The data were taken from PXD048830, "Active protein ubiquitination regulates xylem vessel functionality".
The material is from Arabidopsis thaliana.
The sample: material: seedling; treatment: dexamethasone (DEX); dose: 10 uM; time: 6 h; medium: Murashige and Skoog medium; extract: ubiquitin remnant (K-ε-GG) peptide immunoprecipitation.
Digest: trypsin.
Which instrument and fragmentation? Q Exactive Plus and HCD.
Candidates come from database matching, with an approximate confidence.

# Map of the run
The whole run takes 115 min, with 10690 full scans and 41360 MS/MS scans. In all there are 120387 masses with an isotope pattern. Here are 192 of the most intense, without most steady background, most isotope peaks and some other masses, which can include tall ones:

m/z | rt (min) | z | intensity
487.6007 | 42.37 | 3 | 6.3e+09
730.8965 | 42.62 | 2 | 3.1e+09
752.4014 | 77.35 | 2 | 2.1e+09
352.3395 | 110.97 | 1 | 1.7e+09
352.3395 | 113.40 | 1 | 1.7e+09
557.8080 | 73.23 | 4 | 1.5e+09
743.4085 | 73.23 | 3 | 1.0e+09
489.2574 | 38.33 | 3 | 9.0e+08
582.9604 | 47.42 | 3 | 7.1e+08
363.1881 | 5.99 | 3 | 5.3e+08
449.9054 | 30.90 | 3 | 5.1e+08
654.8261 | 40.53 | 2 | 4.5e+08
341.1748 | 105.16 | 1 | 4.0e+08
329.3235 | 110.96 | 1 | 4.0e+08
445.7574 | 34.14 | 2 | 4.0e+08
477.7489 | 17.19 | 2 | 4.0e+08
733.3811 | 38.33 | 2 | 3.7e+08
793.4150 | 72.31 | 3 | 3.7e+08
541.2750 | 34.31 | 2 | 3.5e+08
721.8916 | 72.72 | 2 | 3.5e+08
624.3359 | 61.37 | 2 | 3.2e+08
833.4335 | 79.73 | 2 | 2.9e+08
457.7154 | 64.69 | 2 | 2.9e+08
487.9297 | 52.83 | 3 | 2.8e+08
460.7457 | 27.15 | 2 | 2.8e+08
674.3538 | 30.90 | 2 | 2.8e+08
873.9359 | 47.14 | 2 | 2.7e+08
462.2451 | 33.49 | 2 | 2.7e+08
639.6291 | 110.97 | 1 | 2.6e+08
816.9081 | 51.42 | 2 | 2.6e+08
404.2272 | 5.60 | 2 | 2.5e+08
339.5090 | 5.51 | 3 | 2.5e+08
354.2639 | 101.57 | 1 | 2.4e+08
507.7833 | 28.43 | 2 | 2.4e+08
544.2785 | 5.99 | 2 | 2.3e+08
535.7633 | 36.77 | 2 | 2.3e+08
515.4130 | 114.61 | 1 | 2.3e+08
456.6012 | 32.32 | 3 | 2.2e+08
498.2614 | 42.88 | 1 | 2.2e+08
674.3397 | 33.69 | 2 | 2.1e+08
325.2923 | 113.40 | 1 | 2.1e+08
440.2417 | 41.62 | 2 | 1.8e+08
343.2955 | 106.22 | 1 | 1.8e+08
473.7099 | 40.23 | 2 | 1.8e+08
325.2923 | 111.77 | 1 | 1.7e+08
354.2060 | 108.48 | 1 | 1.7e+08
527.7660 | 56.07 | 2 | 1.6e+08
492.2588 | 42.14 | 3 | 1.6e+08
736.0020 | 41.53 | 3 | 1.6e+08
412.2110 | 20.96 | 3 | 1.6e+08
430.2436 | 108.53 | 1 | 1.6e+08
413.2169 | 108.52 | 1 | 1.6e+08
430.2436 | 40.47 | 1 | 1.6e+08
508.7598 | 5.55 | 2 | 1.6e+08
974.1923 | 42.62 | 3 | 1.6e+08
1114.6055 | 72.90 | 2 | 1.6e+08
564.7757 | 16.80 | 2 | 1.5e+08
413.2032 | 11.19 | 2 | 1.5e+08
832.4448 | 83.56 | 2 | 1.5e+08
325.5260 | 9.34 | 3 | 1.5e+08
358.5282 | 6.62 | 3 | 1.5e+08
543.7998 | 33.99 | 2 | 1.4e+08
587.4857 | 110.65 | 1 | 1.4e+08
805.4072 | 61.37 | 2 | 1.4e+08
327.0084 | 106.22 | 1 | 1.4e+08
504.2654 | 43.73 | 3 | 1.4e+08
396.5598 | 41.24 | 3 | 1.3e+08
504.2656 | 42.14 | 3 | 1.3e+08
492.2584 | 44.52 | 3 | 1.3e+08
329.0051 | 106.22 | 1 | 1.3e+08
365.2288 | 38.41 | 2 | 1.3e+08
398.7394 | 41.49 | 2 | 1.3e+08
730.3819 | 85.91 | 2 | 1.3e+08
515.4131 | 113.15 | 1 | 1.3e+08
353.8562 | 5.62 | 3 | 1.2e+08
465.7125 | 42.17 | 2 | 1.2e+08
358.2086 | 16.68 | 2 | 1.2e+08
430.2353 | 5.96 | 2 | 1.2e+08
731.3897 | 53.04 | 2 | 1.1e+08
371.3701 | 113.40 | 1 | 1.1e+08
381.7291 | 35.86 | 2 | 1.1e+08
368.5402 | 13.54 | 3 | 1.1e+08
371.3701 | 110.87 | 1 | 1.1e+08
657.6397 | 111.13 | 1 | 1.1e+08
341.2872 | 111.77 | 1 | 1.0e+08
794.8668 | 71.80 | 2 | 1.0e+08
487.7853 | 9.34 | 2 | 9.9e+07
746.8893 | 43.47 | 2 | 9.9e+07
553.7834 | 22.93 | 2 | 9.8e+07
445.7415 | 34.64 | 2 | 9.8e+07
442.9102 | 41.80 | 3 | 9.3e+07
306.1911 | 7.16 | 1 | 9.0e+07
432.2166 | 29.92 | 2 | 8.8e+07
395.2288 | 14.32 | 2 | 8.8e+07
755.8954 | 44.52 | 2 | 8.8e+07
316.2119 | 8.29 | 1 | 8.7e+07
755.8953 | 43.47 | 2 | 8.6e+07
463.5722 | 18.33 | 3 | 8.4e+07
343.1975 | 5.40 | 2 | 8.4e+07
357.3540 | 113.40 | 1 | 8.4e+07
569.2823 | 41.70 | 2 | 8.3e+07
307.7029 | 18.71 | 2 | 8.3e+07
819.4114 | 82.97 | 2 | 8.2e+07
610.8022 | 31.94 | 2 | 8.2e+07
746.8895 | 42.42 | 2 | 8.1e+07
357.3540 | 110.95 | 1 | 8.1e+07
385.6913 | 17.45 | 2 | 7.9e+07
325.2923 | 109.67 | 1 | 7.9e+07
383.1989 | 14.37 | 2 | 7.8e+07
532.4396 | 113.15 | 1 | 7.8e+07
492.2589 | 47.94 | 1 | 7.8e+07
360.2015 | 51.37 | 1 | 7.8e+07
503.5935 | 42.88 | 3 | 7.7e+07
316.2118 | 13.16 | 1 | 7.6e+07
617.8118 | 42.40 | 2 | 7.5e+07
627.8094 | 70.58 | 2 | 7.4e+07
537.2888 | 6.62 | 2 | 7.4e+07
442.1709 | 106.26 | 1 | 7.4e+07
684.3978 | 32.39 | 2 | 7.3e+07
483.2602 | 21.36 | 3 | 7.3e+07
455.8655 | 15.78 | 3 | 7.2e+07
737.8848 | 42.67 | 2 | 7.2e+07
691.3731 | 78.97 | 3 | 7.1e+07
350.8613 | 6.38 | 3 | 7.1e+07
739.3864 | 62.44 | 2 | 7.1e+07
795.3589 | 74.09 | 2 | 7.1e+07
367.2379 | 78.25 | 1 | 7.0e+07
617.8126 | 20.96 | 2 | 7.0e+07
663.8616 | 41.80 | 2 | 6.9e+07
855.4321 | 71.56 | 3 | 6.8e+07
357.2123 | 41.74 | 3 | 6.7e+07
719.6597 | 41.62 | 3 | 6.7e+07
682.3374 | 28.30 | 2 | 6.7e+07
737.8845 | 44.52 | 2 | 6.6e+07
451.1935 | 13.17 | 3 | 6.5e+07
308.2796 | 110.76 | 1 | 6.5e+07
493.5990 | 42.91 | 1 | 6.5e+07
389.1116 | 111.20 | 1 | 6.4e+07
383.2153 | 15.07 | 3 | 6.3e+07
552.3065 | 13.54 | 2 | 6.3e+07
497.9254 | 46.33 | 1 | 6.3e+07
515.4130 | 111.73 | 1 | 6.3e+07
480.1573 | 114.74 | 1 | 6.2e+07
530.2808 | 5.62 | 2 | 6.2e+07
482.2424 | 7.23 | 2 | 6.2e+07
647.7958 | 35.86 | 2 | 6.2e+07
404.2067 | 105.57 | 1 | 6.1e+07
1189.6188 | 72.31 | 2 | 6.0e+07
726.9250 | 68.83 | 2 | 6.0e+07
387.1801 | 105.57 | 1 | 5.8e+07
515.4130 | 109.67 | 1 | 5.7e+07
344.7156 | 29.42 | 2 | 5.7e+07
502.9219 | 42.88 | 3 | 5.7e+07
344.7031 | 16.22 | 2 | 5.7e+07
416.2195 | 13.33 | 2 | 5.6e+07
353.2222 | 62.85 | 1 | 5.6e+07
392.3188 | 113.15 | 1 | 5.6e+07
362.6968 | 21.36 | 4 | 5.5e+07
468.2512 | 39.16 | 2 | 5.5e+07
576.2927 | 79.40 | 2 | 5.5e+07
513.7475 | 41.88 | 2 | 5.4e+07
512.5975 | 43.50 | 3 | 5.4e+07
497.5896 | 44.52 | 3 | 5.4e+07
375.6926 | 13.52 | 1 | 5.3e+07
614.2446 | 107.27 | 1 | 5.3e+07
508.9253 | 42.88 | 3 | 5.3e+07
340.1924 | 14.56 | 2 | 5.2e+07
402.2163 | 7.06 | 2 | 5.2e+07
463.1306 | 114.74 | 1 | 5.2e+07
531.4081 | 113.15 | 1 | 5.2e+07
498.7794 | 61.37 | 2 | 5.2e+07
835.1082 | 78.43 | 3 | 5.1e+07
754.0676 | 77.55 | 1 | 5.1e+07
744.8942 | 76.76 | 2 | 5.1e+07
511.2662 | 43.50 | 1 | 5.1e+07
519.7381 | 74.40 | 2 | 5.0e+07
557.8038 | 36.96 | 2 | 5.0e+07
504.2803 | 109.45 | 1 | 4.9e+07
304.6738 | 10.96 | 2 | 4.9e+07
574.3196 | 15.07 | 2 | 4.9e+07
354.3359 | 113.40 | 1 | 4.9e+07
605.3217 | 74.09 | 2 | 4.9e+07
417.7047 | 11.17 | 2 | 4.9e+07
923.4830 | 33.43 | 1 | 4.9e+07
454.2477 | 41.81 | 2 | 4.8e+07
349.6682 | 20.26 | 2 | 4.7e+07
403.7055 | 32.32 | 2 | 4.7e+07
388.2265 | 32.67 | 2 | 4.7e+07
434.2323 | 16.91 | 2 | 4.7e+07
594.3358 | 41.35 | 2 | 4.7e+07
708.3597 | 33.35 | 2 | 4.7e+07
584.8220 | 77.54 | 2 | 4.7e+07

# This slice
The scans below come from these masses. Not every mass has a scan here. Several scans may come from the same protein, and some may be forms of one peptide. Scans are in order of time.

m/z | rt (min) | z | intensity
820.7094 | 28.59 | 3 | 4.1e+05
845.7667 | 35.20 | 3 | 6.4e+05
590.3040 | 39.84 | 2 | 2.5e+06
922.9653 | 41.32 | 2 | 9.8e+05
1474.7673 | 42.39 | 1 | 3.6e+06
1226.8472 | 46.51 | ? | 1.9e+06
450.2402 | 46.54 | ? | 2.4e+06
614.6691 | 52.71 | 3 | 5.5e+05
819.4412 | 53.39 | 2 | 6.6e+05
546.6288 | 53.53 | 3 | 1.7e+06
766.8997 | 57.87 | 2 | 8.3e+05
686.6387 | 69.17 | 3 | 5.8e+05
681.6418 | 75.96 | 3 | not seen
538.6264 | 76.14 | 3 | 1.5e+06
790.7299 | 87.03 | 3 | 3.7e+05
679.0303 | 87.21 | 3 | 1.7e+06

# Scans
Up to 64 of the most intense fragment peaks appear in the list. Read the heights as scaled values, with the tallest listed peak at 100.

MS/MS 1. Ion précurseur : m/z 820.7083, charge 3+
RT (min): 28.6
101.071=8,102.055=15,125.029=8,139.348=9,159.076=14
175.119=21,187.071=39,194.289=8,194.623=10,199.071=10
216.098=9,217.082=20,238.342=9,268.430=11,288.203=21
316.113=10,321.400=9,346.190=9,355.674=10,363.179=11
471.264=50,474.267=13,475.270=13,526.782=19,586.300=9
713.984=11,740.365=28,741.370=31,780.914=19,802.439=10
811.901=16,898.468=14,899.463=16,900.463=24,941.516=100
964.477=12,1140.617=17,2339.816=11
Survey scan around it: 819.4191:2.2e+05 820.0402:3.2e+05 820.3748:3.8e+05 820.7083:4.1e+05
Top candidate: ADESESQVENNDAQPK[GG]QGELR as its M+2 isotope - moderate
Fragment ions:
m/z 101.071: imm(Q)
m/z 102.055: imm(E)
m/z 159.076: a2
m/z 175.119: y1
m/z 187.071: b2
m/z 199.071: internal ES-H2O
m/z 216.098: internal SQ
m/z 217.082: internal ES
m/z 288.203: y2
m/z 316.113: b3
m/z 471.264: y7^2+
m/z 474.267: y4
m/z 526.782: y8-NH3^2+
m/z 941.516: y7
m/z 1140.617: y9

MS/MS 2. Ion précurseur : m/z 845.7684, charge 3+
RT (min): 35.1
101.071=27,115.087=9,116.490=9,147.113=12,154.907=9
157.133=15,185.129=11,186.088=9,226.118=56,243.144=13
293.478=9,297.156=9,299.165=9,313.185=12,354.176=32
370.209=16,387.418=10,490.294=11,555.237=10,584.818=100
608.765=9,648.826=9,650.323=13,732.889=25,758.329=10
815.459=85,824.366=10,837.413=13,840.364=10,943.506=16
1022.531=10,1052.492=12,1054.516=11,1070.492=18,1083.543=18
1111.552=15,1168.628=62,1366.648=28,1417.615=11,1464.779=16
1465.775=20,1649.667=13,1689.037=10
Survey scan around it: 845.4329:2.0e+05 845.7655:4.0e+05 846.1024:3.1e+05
Top candidate: LAQGPGGGETTTPAGAPQQPEVTK[GG]K as its M+1 isotope - strong
Fragment ions:
m/z 101.071: imm(Q)
m/z 147.113: y1
m/z 157.133: a2
m/z 185.129: b2
m/z 186.088: internal QG
m/z 226.118: internal PQ
m/z 297.156: internal APQ
m/z 313.185: b3
m/z 354.176: internal PQQ
m/z 370.209: b4
m/z 490.294: y3
m/z 584.818: y9^2+
m/z 732.889: y13^2+
m/z 815.459: y6
m/z 943.506: y7
m/z 1052.492: b12-H2O
m/z 1070.492: b12
m/z 1111.552: y22^2+
m/z 1168.628: y9
m/z 1366.648: b16
m/z 1464.779: y13
m/z 1465.775: y13 13C

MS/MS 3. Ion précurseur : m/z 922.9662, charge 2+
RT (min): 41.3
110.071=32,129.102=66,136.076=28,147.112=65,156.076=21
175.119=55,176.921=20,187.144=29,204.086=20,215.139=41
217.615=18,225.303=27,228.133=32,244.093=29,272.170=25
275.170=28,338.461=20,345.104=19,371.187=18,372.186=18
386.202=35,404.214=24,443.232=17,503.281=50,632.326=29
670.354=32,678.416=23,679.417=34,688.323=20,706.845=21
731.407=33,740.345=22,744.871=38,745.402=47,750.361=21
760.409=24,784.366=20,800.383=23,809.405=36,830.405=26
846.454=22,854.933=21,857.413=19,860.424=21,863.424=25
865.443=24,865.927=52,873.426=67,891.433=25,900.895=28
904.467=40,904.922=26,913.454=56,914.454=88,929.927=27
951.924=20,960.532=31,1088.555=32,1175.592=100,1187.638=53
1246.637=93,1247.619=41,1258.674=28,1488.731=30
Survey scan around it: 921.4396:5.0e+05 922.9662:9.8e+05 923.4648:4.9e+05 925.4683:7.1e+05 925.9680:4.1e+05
Top candidate: INEK[GG]ASDEVLEVEQK - very strong
Fragment ions:
m/z 129.102: y1-H2O
m/z 147.112: y1
m/z 228.133: b2
m/z 275.170: y2
m/z 386.202: y3-H2O
m/z 404.214: y3
m/z 503.281: y4
m/z 632.326: y5
m/z 670.354: b5
m/z 740.345: b6-NH3
m/z 744.871: y12^2+
m/z 745.402: y6
m/z 800.383: y13-H2O^2+
m/z 809.405: y13^2+
m/z 857.413: y14-H2O^2+
m/z 914.454: precursor-NH3^2+
m/z 1088.555: y9
m/z 1175.592: y10
m/z 1246.637: y11
m/z 1488.731: y12

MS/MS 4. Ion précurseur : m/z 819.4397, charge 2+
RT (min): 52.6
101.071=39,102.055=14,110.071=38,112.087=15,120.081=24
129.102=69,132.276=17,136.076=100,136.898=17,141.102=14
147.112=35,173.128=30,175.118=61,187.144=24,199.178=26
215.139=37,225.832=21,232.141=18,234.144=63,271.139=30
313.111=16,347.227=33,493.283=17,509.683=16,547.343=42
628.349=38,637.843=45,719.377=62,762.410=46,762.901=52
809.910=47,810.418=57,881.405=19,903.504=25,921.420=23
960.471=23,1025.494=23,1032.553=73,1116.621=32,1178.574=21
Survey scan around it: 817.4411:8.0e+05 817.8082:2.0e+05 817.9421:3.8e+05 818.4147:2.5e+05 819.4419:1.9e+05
Top candidate: LSYK[GG]EQEVSLLSK - very strong
Fragment ions:
m/z 101.071: imm(Q)
m/z 102.055: imm(E)
m/z 129.102: y1-H2O
m/z 136.076: imm(Y)
m/z 147.112: y1
m/z 173.128: a2
m/z 234.144: y2
m/z 347.227: y3
m/z 547.343: y5
m/z 637.843: y10^2+
m/z 719.377: y11^2+
m/z 762.901: y12^2+
m/z 903.504: y8
m/z 1032.553: y9
m/z 1178.574: b9

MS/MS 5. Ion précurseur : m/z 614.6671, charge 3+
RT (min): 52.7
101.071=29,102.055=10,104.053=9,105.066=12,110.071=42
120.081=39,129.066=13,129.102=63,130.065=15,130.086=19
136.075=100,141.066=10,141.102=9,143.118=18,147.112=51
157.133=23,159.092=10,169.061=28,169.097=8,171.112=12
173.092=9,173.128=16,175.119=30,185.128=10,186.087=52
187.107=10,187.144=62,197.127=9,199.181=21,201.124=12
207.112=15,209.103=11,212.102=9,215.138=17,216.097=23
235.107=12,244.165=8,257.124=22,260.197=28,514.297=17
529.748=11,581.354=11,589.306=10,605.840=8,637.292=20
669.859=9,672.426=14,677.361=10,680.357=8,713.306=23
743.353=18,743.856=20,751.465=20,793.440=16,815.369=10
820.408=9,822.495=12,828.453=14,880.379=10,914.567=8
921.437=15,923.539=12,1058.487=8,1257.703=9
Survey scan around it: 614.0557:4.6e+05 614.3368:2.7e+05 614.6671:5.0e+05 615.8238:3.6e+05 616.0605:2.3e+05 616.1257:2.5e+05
Top candidate: GQAANAANTQK[GG]AIDLLK as its M+1 isotope - strong
Fragment ions:
m/z 101.071: imm(Q)
m/z 129.102: y1-H2O
m/z 130.086: y1-NH3
m/z 147.112: y1
m/z 169.061: b2-NH3
m/z 186.087: b2
m/z 187.144: y3^2+
m/z 257.124: b3
m/z 260.197: y2
m/z 672.426: y6
m/z 828.453: y15^2+
m/z 914.567: y7
m/z 1257.703: y10

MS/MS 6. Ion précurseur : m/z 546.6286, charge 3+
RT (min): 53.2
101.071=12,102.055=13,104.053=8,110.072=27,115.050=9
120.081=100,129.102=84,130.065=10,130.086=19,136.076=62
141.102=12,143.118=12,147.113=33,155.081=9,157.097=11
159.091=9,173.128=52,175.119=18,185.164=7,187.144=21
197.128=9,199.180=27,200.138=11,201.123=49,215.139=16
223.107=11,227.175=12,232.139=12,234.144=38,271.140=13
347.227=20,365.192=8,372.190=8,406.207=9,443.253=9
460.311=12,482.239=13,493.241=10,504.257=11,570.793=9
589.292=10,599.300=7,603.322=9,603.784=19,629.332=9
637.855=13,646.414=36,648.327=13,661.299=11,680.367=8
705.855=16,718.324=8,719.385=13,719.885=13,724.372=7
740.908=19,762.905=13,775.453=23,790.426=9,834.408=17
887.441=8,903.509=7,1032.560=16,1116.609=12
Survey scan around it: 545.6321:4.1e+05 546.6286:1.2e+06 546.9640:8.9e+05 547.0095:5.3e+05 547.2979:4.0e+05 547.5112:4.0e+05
Same neutral mass as scan 4, in a different charge state. The peaks in common include scan 4's y1, y2, y3, y8, y9, y10^2+, y11^2+ and y12^2+.
Top candidate: LSYK[GG]EQEVSLLSK - very strong
Fragment ions:
m/z 101.071: imm(Q)
m/z 102.055: imm(E)
m/z 129.102: y1-H2O
m/z 130.086: y1-NH3
m/z 136.076: imm(Y)
m/z 147.113: y1
m/z 173.128: a2
m/z 201.123: b2
m/z 234.144: y2
m/z 347.227: y3
m/z 443.253: y8-H2O^2+
m/z 460.311: y4
m/z 493.241: internal SYK[GG]
m/z 589.292: b4-NH3
m/z 629.332: y10-NH3^2+
m/z 637.855: y10^2+
m/z 646.414: y6
m/z 719.385: y11^2+
m/z 719.885: y11^2+ 13C
m/z 762.905: y12^2+
m/z 775.453: y7
m/z 903.509: y8
m/z 1032.560: y9

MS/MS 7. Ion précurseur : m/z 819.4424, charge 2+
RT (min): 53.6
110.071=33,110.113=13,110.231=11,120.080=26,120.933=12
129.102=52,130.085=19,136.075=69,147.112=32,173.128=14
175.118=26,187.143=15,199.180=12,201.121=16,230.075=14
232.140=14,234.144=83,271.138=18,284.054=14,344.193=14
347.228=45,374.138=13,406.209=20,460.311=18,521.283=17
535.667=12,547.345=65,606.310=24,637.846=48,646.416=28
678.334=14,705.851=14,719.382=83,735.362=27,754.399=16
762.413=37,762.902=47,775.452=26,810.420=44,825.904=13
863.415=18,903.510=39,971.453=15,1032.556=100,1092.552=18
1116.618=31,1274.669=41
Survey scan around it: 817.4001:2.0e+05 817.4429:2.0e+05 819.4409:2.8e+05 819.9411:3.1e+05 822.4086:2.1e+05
Same precursor as scan 4. Recurring here: scan 4's y2, y3, y5, y8, y9, y10^2+, y11^2+ and y12^2+.
Top candidate: LSYK[GG]EQEVSLLSK - very strong
Fragment ions:
m/z 129.102: y1-H2O
m/z 130.085: y1-NH3
m/z 136.075: imm(Y)
m/z 147.112: y1
m/z 173.128: a2
m/z 201.121: b2
m/z 234.144: y2
m/z 347.228: y3
m/z 406.209: internal YK[GG]
m/z 460.311: y4
m/z 547.345: y5
m/z 637.846: y10^2+
m/z 646.416: y6
m/z 719.382: y11^2+
m/z 735.362: b5
m/z 762.902: y12^2+
m/z 775.452: y7
m/z 810.420: precursor-H2O^2+
m/z 863.415: b6
m/z 903.510: y8
m/z 1032.556: y9

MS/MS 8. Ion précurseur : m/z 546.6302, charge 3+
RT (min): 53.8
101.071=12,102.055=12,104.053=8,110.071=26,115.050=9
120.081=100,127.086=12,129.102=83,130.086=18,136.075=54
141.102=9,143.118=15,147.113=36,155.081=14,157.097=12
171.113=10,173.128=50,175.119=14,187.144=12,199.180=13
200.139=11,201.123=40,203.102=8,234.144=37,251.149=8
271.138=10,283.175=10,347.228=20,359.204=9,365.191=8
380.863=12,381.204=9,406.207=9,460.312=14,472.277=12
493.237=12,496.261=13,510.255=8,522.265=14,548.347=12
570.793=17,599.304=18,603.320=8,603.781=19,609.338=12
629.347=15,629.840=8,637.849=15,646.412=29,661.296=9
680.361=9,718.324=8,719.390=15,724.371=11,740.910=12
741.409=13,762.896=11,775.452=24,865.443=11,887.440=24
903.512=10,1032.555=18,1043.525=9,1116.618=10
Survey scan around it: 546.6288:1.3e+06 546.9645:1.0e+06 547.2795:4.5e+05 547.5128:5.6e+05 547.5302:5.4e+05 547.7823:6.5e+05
Same neutral mass as scan 7, in a different charge state and at about the same time. The peaks in common include scan 7's y3, y4, y6, y7, y8, y9, y10^2+ and y12^2+.
Top candidate: LSYK[GG]EQEVSLLSK - very strong
Fragment ions:
m/z 101.071: imm(Q)
m/z 102.055: imm(E)
m/z 129.102: y1-H2O
m/z 130.086: y1-NH3
m/z 136.075: imm(Y)
m/z 147.113: y1
m/z 173.128: a2
m/z 201.123: b2
m/z 234.144: y2
m/z 347.228: y3
m/z 460.312: y4
m/z 493.237: internal SYK[GG]
m/z 637.849: y10^2+
m/z 646.412: y6
m/z 762.896: y12^2+
m/z 775.452: y7
m/z 903.512: y8
m/z 1032.555: y9

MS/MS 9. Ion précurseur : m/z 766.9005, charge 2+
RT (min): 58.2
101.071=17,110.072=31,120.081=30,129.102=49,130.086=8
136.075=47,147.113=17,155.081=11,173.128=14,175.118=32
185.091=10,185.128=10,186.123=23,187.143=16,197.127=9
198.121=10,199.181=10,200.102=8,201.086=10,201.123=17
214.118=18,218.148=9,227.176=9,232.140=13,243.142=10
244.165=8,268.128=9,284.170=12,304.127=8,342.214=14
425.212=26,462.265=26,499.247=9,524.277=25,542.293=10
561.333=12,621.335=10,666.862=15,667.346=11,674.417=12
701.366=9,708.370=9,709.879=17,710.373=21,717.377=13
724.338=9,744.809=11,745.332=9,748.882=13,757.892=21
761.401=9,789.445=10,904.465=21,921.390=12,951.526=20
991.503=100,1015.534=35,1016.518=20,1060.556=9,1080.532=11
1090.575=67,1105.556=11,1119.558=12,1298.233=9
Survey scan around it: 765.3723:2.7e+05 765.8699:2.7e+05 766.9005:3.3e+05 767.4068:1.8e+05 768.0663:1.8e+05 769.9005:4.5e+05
Top candidate: [Acetyl]-GTK[GG]VSDDLVSTVR - very strong
Fragment ions:
m/z 175.118: y1
m/z 201.086: b2
m/z 425.212: b3-H2O
m/z 462.265: y4
m/z 524.277: b4-H2O
m/z 542.293: b4
m/z 561.333: y5
m/z 666.862: y11^2+
m/z 674.417: y6
m/z 708.370: y12-H2O^2+
m/z 717.377: y12^2+
m/z 757.892: precursor-H2O^2+
m/z 789.445: y7
m/z 904.465: y8
m/z 991.503: y9
m/z 1090.575: y10

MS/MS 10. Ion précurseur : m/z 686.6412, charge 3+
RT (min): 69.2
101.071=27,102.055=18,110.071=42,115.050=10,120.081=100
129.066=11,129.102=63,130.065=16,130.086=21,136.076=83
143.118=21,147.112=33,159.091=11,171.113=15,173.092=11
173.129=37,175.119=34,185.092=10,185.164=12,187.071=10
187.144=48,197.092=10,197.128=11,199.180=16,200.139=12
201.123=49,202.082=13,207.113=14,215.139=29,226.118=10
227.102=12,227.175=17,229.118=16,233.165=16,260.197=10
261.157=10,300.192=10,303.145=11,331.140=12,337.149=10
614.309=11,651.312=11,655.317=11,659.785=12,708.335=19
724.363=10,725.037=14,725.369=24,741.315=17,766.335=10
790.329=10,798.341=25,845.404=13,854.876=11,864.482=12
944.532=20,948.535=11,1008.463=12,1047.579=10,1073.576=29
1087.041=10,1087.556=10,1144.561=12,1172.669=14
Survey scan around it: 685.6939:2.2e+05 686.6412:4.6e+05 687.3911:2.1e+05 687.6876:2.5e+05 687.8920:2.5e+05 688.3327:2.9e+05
Top candidate: GGSFINYYM[Oxidation]YHGGTNFGR as its M+1 isotope - very strong
Fragment ions:
m/z 110.071: imm(H)
m/z 115.050: b2
m/z 120.081: imm(F)
m/z 136.076: imm(Y)
m/z 175.119: y1
m/z 202.082: b3
m/z 331.140: b4-H2O
m/z 659.785: y11^2+
m/z 708.335: y7
m/z 741.315: y12^2+
m/z 766.335: y13-CH4SO^2+
m/z 798.341: y13^2+
m/z 845.404: y8
m/z 854.876: y14^2+
m/z 1008.463: y9

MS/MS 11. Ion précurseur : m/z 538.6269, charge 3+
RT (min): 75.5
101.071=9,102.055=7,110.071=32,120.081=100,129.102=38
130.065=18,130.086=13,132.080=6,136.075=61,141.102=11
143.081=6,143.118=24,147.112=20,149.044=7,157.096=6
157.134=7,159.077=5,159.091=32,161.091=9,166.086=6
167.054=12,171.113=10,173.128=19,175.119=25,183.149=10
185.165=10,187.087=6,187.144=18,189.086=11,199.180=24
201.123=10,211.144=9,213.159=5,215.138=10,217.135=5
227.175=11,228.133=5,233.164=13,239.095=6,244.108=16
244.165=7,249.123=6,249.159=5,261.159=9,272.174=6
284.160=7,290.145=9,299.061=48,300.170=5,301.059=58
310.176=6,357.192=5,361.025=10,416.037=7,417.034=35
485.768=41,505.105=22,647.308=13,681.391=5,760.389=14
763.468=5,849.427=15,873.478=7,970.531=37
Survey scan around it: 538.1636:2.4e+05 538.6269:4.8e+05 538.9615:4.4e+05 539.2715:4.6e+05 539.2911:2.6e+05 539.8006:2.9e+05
Top candidate: TSIWGVPLLK[GG]DDR - very strong
Fragment ions:
m/z 159.091: imm(W)
m/z 161.091: a2
m/z 175.119: y1
m/z 189.086: b2
m/z 284.160: b3-H2O
m/z 290.145: y2
m/z 485.768: y7^2+
m/z 647.308: y4
m/z 760.389: y5
m/z 873.478: y6
m/z 970.531: y7

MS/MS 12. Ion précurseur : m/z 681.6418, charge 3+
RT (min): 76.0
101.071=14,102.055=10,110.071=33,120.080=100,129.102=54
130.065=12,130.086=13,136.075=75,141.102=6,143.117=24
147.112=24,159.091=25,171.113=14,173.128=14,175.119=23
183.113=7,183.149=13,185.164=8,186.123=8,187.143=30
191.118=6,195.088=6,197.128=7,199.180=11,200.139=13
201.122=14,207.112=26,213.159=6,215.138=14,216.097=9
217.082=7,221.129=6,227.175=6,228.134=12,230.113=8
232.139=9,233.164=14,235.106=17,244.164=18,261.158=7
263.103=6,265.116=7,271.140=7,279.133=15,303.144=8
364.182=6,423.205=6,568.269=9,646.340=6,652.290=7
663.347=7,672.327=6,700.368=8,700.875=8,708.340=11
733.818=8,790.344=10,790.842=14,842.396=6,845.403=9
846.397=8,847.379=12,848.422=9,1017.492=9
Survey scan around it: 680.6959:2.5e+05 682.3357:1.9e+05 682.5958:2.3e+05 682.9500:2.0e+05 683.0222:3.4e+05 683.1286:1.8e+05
Top candidate: GGSFINYYMYHGGTNFGR as its M+2 isotope - weak
Fragment ions:
m/z 110.071: imm(H)
m/z 120.080: imm(F)
m/z 136.075: imm(Y)
m/z 175.119: y1
m/z 216.097: internal GGT
m/z 232.139: y2
m/z 423.205: y8^2+
m/z 708.340: y7
m/z 790.344: y13^2+
m/z 790.842: y13^2+ 13C
m/z 845.403: y8

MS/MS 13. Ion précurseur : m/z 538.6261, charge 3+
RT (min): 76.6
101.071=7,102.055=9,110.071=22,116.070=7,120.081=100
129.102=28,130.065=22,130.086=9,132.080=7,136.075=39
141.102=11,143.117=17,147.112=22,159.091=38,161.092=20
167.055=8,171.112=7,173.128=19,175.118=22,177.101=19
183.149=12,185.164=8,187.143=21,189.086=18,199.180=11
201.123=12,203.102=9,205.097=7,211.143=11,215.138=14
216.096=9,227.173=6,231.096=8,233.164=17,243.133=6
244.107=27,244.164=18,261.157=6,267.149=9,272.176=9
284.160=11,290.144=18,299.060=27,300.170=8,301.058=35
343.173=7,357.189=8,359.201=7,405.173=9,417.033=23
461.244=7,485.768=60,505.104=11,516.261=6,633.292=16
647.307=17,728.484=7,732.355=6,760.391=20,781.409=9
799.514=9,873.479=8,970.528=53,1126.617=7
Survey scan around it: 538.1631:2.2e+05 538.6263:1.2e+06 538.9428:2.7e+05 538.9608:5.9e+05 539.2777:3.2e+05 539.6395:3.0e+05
Same precursor as scan 11. Recurring here: that scan's b2, y1, y2, y4, y5, y6, y7 and y7^2+.
Top candidate: TSIWGVPLLK[GG]DDR - very strong
Fragment ions:
m/z 159.091: imm(W)
m/z 161.092: a2
m/z 175.118: y1
m/z 189.086: b2
m/z 284.160: b3-H2O
m/z 290.144: y2
m/z 343.173: internal WGV
m/z 357.189: internal IWG
m/z 405.173: y3
m/z 485.768: y7^2+
m/z 647.307: y4
m/z 760.391: y5
m/z 873.479: y6
m/z 970.528: y7
m/z 1126.617: y9

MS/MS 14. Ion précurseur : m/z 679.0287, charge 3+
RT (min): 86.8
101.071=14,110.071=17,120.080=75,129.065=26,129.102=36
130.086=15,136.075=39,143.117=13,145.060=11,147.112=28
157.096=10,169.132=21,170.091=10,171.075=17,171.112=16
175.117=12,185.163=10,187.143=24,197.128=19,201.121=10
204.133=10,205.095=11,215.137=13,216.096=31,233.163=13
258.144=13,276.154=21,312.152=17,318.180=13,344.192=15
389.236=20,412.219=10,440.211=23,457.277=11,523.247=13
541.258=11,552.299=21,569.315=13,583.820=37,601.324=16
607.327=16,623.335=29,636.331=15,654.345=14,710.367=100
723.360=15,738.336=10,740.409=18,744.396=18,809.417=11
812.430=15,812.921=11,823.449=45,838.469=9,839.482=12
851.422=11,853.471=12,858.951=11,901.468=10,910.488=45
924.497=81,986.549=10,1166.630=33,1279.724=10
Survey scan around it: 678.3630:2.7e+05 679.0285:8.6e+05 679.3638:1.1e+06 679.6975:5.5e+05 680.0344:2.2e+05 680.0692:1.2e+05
Top candidate: AGSPVDQTIK[GG]TLSAYLEK - very strong
Fragment ions:
m/z 101.071: a2
m/z 129.065: b2
m/z 129.102: y1-H2O
m/z 130.086: y1-NH3
m/z 136.075: imm(Y)
m/z 145.060: internal GS
m/z 147.112: y1
m/z 169.132: internal PV-CO
m/z 187.143: internal TI-CO
m/z 197.128: internal PV
m/z 201.121: internal LS
m/z 215.137: internal TI
m/z 216.096: b3
m/z 258.144: y2-H2O
m/z 276.154: y2
m/z 312.152: internal PVD
m/z 344.192: internal K[GG]T
m/z 389.236: y3
m/z 412.219: b5
m/z 440.211: internal PVDQ
m/z 457.277: internal TIK[GG]
m/z 541.258: internal PVDQT
m/z 552.299: y4
m/z 583.820: y9^2+
m/z 607.327: y15^3+
m/z 623.335: y5
m/z 654.345: b12-H2O^2+
m/z 710.367: y6
m/z 738.336: b8-H2O
m/z 812.430: y13^2+
m/z 823.449: y7
m/z 851.422: b9-H2O
m/z 910.488: y15^2+
m/z 924.497: y8
m/z 1166.630: y9
m/z 1279.724: y10

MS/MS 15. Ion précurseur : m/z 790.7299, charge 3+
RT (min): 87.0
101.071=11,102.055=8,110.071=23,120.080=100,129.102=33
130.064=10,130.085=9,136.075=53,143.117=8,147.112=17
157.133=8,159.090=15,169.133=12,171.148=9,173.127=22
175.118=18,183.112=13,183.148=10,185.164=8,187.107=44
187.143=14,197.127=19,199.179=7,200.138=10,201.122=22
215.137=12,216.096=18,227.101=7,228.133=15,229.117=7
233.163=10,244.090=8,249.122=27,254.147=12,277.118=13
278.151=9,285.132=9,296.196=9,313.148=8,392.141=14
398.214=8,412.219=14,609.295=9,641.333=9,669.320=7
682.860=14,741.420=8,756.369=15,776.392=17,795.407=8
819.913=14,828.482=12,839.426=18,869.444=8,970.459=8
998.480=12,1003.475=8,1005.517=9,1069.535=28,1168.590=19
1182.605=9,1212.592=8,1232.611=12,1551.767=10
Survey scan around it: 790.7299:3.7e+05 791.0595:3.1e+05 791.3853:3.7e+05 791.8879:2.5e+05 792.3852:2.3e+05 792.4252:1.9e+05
Top candidate: FEDLNLSPELMK[GG]GLYVEMK - very strong
Fragment ions:
m/z 102.055: imm(E)
m/z 120.080: imm(F)
m/z 129.102: y1-H2O
m/z 130.085: y1-NH3
m/z 136.075: imm(Y)
m/z 147.112: y1
m/z 249.122: a2
m/z 277.118: b2
m/z 278.151: y2
m/z 392.141: b3
m/z 412.219: internal NLSP
m/z 669.320: y5
m/z 776.392: y12^2+
m/z 819.913: y13^2+
m/z 839.426: y7
m/z 1212.592: y9
m/z 1551.767: y12

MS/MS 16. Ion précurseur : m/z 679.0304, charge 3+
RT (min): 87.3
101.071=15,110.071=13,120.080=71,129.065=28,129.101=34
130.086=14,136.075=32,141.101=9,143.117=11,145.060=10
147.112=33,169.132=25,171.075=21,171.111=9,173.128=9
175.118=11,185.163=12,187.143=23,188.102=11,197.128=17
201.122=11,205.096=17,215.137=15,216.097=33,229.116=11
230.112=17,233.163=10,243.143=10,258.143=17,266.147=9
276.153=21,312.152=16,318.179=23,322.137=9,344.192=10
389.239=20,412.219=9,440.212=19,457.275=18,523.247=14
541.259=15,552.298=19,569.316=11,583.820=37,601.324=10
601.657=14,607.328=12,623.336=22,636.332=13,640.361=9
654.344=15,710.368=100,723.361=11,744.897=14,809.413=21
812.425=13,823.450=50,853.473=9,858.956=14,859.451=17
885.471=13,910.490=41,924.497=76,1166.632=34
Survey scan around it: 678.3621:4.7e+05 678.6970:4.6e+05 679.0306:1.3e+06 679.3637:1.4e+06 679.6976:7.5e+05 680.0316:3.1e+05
Same precursor as scan 14. Recurring here: that scan's y6, y7, y8, y9, y9^2+, y13^2+, y15^2+ and y15^3+.
Top candidate: AGSPVDQTIK[GG]TLSAYLEK - very strong
Fragment ions:
m/z 101.071: a2
m/z 129.065: b2
m/z 129.101: y1-H2O
m/z 130.086: y1-NH3
m/z 136.075: imm(Y)
m/z 145.060: internal GS
m/z 147.112: y1
m/z 169.132: internal PV-CO
m/z 173.128: internal LS-CO
m/z 187.143: internal TI-CO
m/z 188.102: a3
m/z 197.128: internal PV
m/z 201.122: internal LS
m/z 215.137: internal TI
m/z 216.097: b3
m/z 230.112: internal QT
m/z 258.143: y2-H2O
m/z 276.153: y2
m/z 312.152: internal PVD
m/z 322.137: internal SAY
m/z 344.192: internal K[GG]T
m/z 389.239: y3
m/z 412.219: b5
m/z 440.212: internal PVDQ
m/z 457.275: internal TIK[GG]
m/z 541.259: internal PVDQT
m/z 552.298: y4
m/z 583.820: y9^2+
m/z 607.328: y15^3+
m/z 623.336: y5
m/z 640.361: y10^2+
m/z 654.344: b12-H2O^2+
m/z 710.368: y6
m/z 812.425: y13^2+
m/z 823.450: y7
m/z 910.490: y15^2+
m/z 924.497: y8
m/z 1166.632: y9

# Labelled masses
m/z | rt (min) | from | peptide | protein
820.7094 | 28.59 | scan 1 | ADESESQVENNDAQPK[GG]QGELR as its M+2 isotope (uncertain) | Clustered mitochondria protein homolog (A0A7G2EQQ3), if the peptide is right
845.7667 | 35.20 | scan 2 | LAQGPGGGETTTPAGAPQQPEVTK[GG]K as its M+1 isotope | RPL19B
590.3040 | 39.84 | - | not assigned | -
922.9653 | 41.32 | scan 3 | INEK[GG]ASDEVLEVEQK | NRP1 (or a close relative)
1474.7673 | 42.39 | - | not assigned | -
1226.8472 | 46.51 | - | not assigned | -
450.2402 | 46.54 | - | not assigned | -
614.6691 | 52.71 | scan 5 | GQAANAANTQK[GG]AIDLLK as its M+1 isotope | Clustered mitochondria protein homolog (A0A7G2EQQ3)
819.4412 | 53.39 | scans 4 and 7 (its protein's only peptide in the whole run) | LSYK[GG]EQEVSLLSK | NAA15 (rests on one peptide)
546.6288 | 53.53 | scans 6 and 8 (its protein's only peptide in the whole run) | LSYK[GG]EQEVSLLSK | NAA15 (rests on one peptide)
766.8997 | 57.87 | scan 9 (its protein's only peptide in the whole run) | [Acetyl]-GTK[GG]VSDDLVSTVR | RAD5A (rests on one peptide)
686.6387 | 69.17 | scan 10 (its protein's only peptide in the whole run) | GGSFINYYM[Oxidation]YHGGTNFGR as its M+1 isotope | BGAL1 (rests on one peptide)
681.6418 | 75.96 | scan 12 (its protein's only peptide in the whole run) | GGSFINYYMYHGGTNFGR as its M+2 isotope (uncertain) | BGAL1, if the peptide is right (rests on one peptide)
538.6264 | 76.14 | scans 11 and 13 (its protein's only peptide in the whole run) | TSIWGVPLLK[GG]DDR | PATL5 (rests on one peptide)
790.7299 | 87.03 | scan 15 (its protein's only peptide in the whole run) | FEDLNLSPELMK[GG]GLYVEMK | RH38 (rests on one peptide)
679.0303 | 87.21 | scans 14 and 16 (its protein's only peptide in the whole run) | AGSPVDQTIK[GG]TLSAYLEK | PGD2 (rests on one peptide)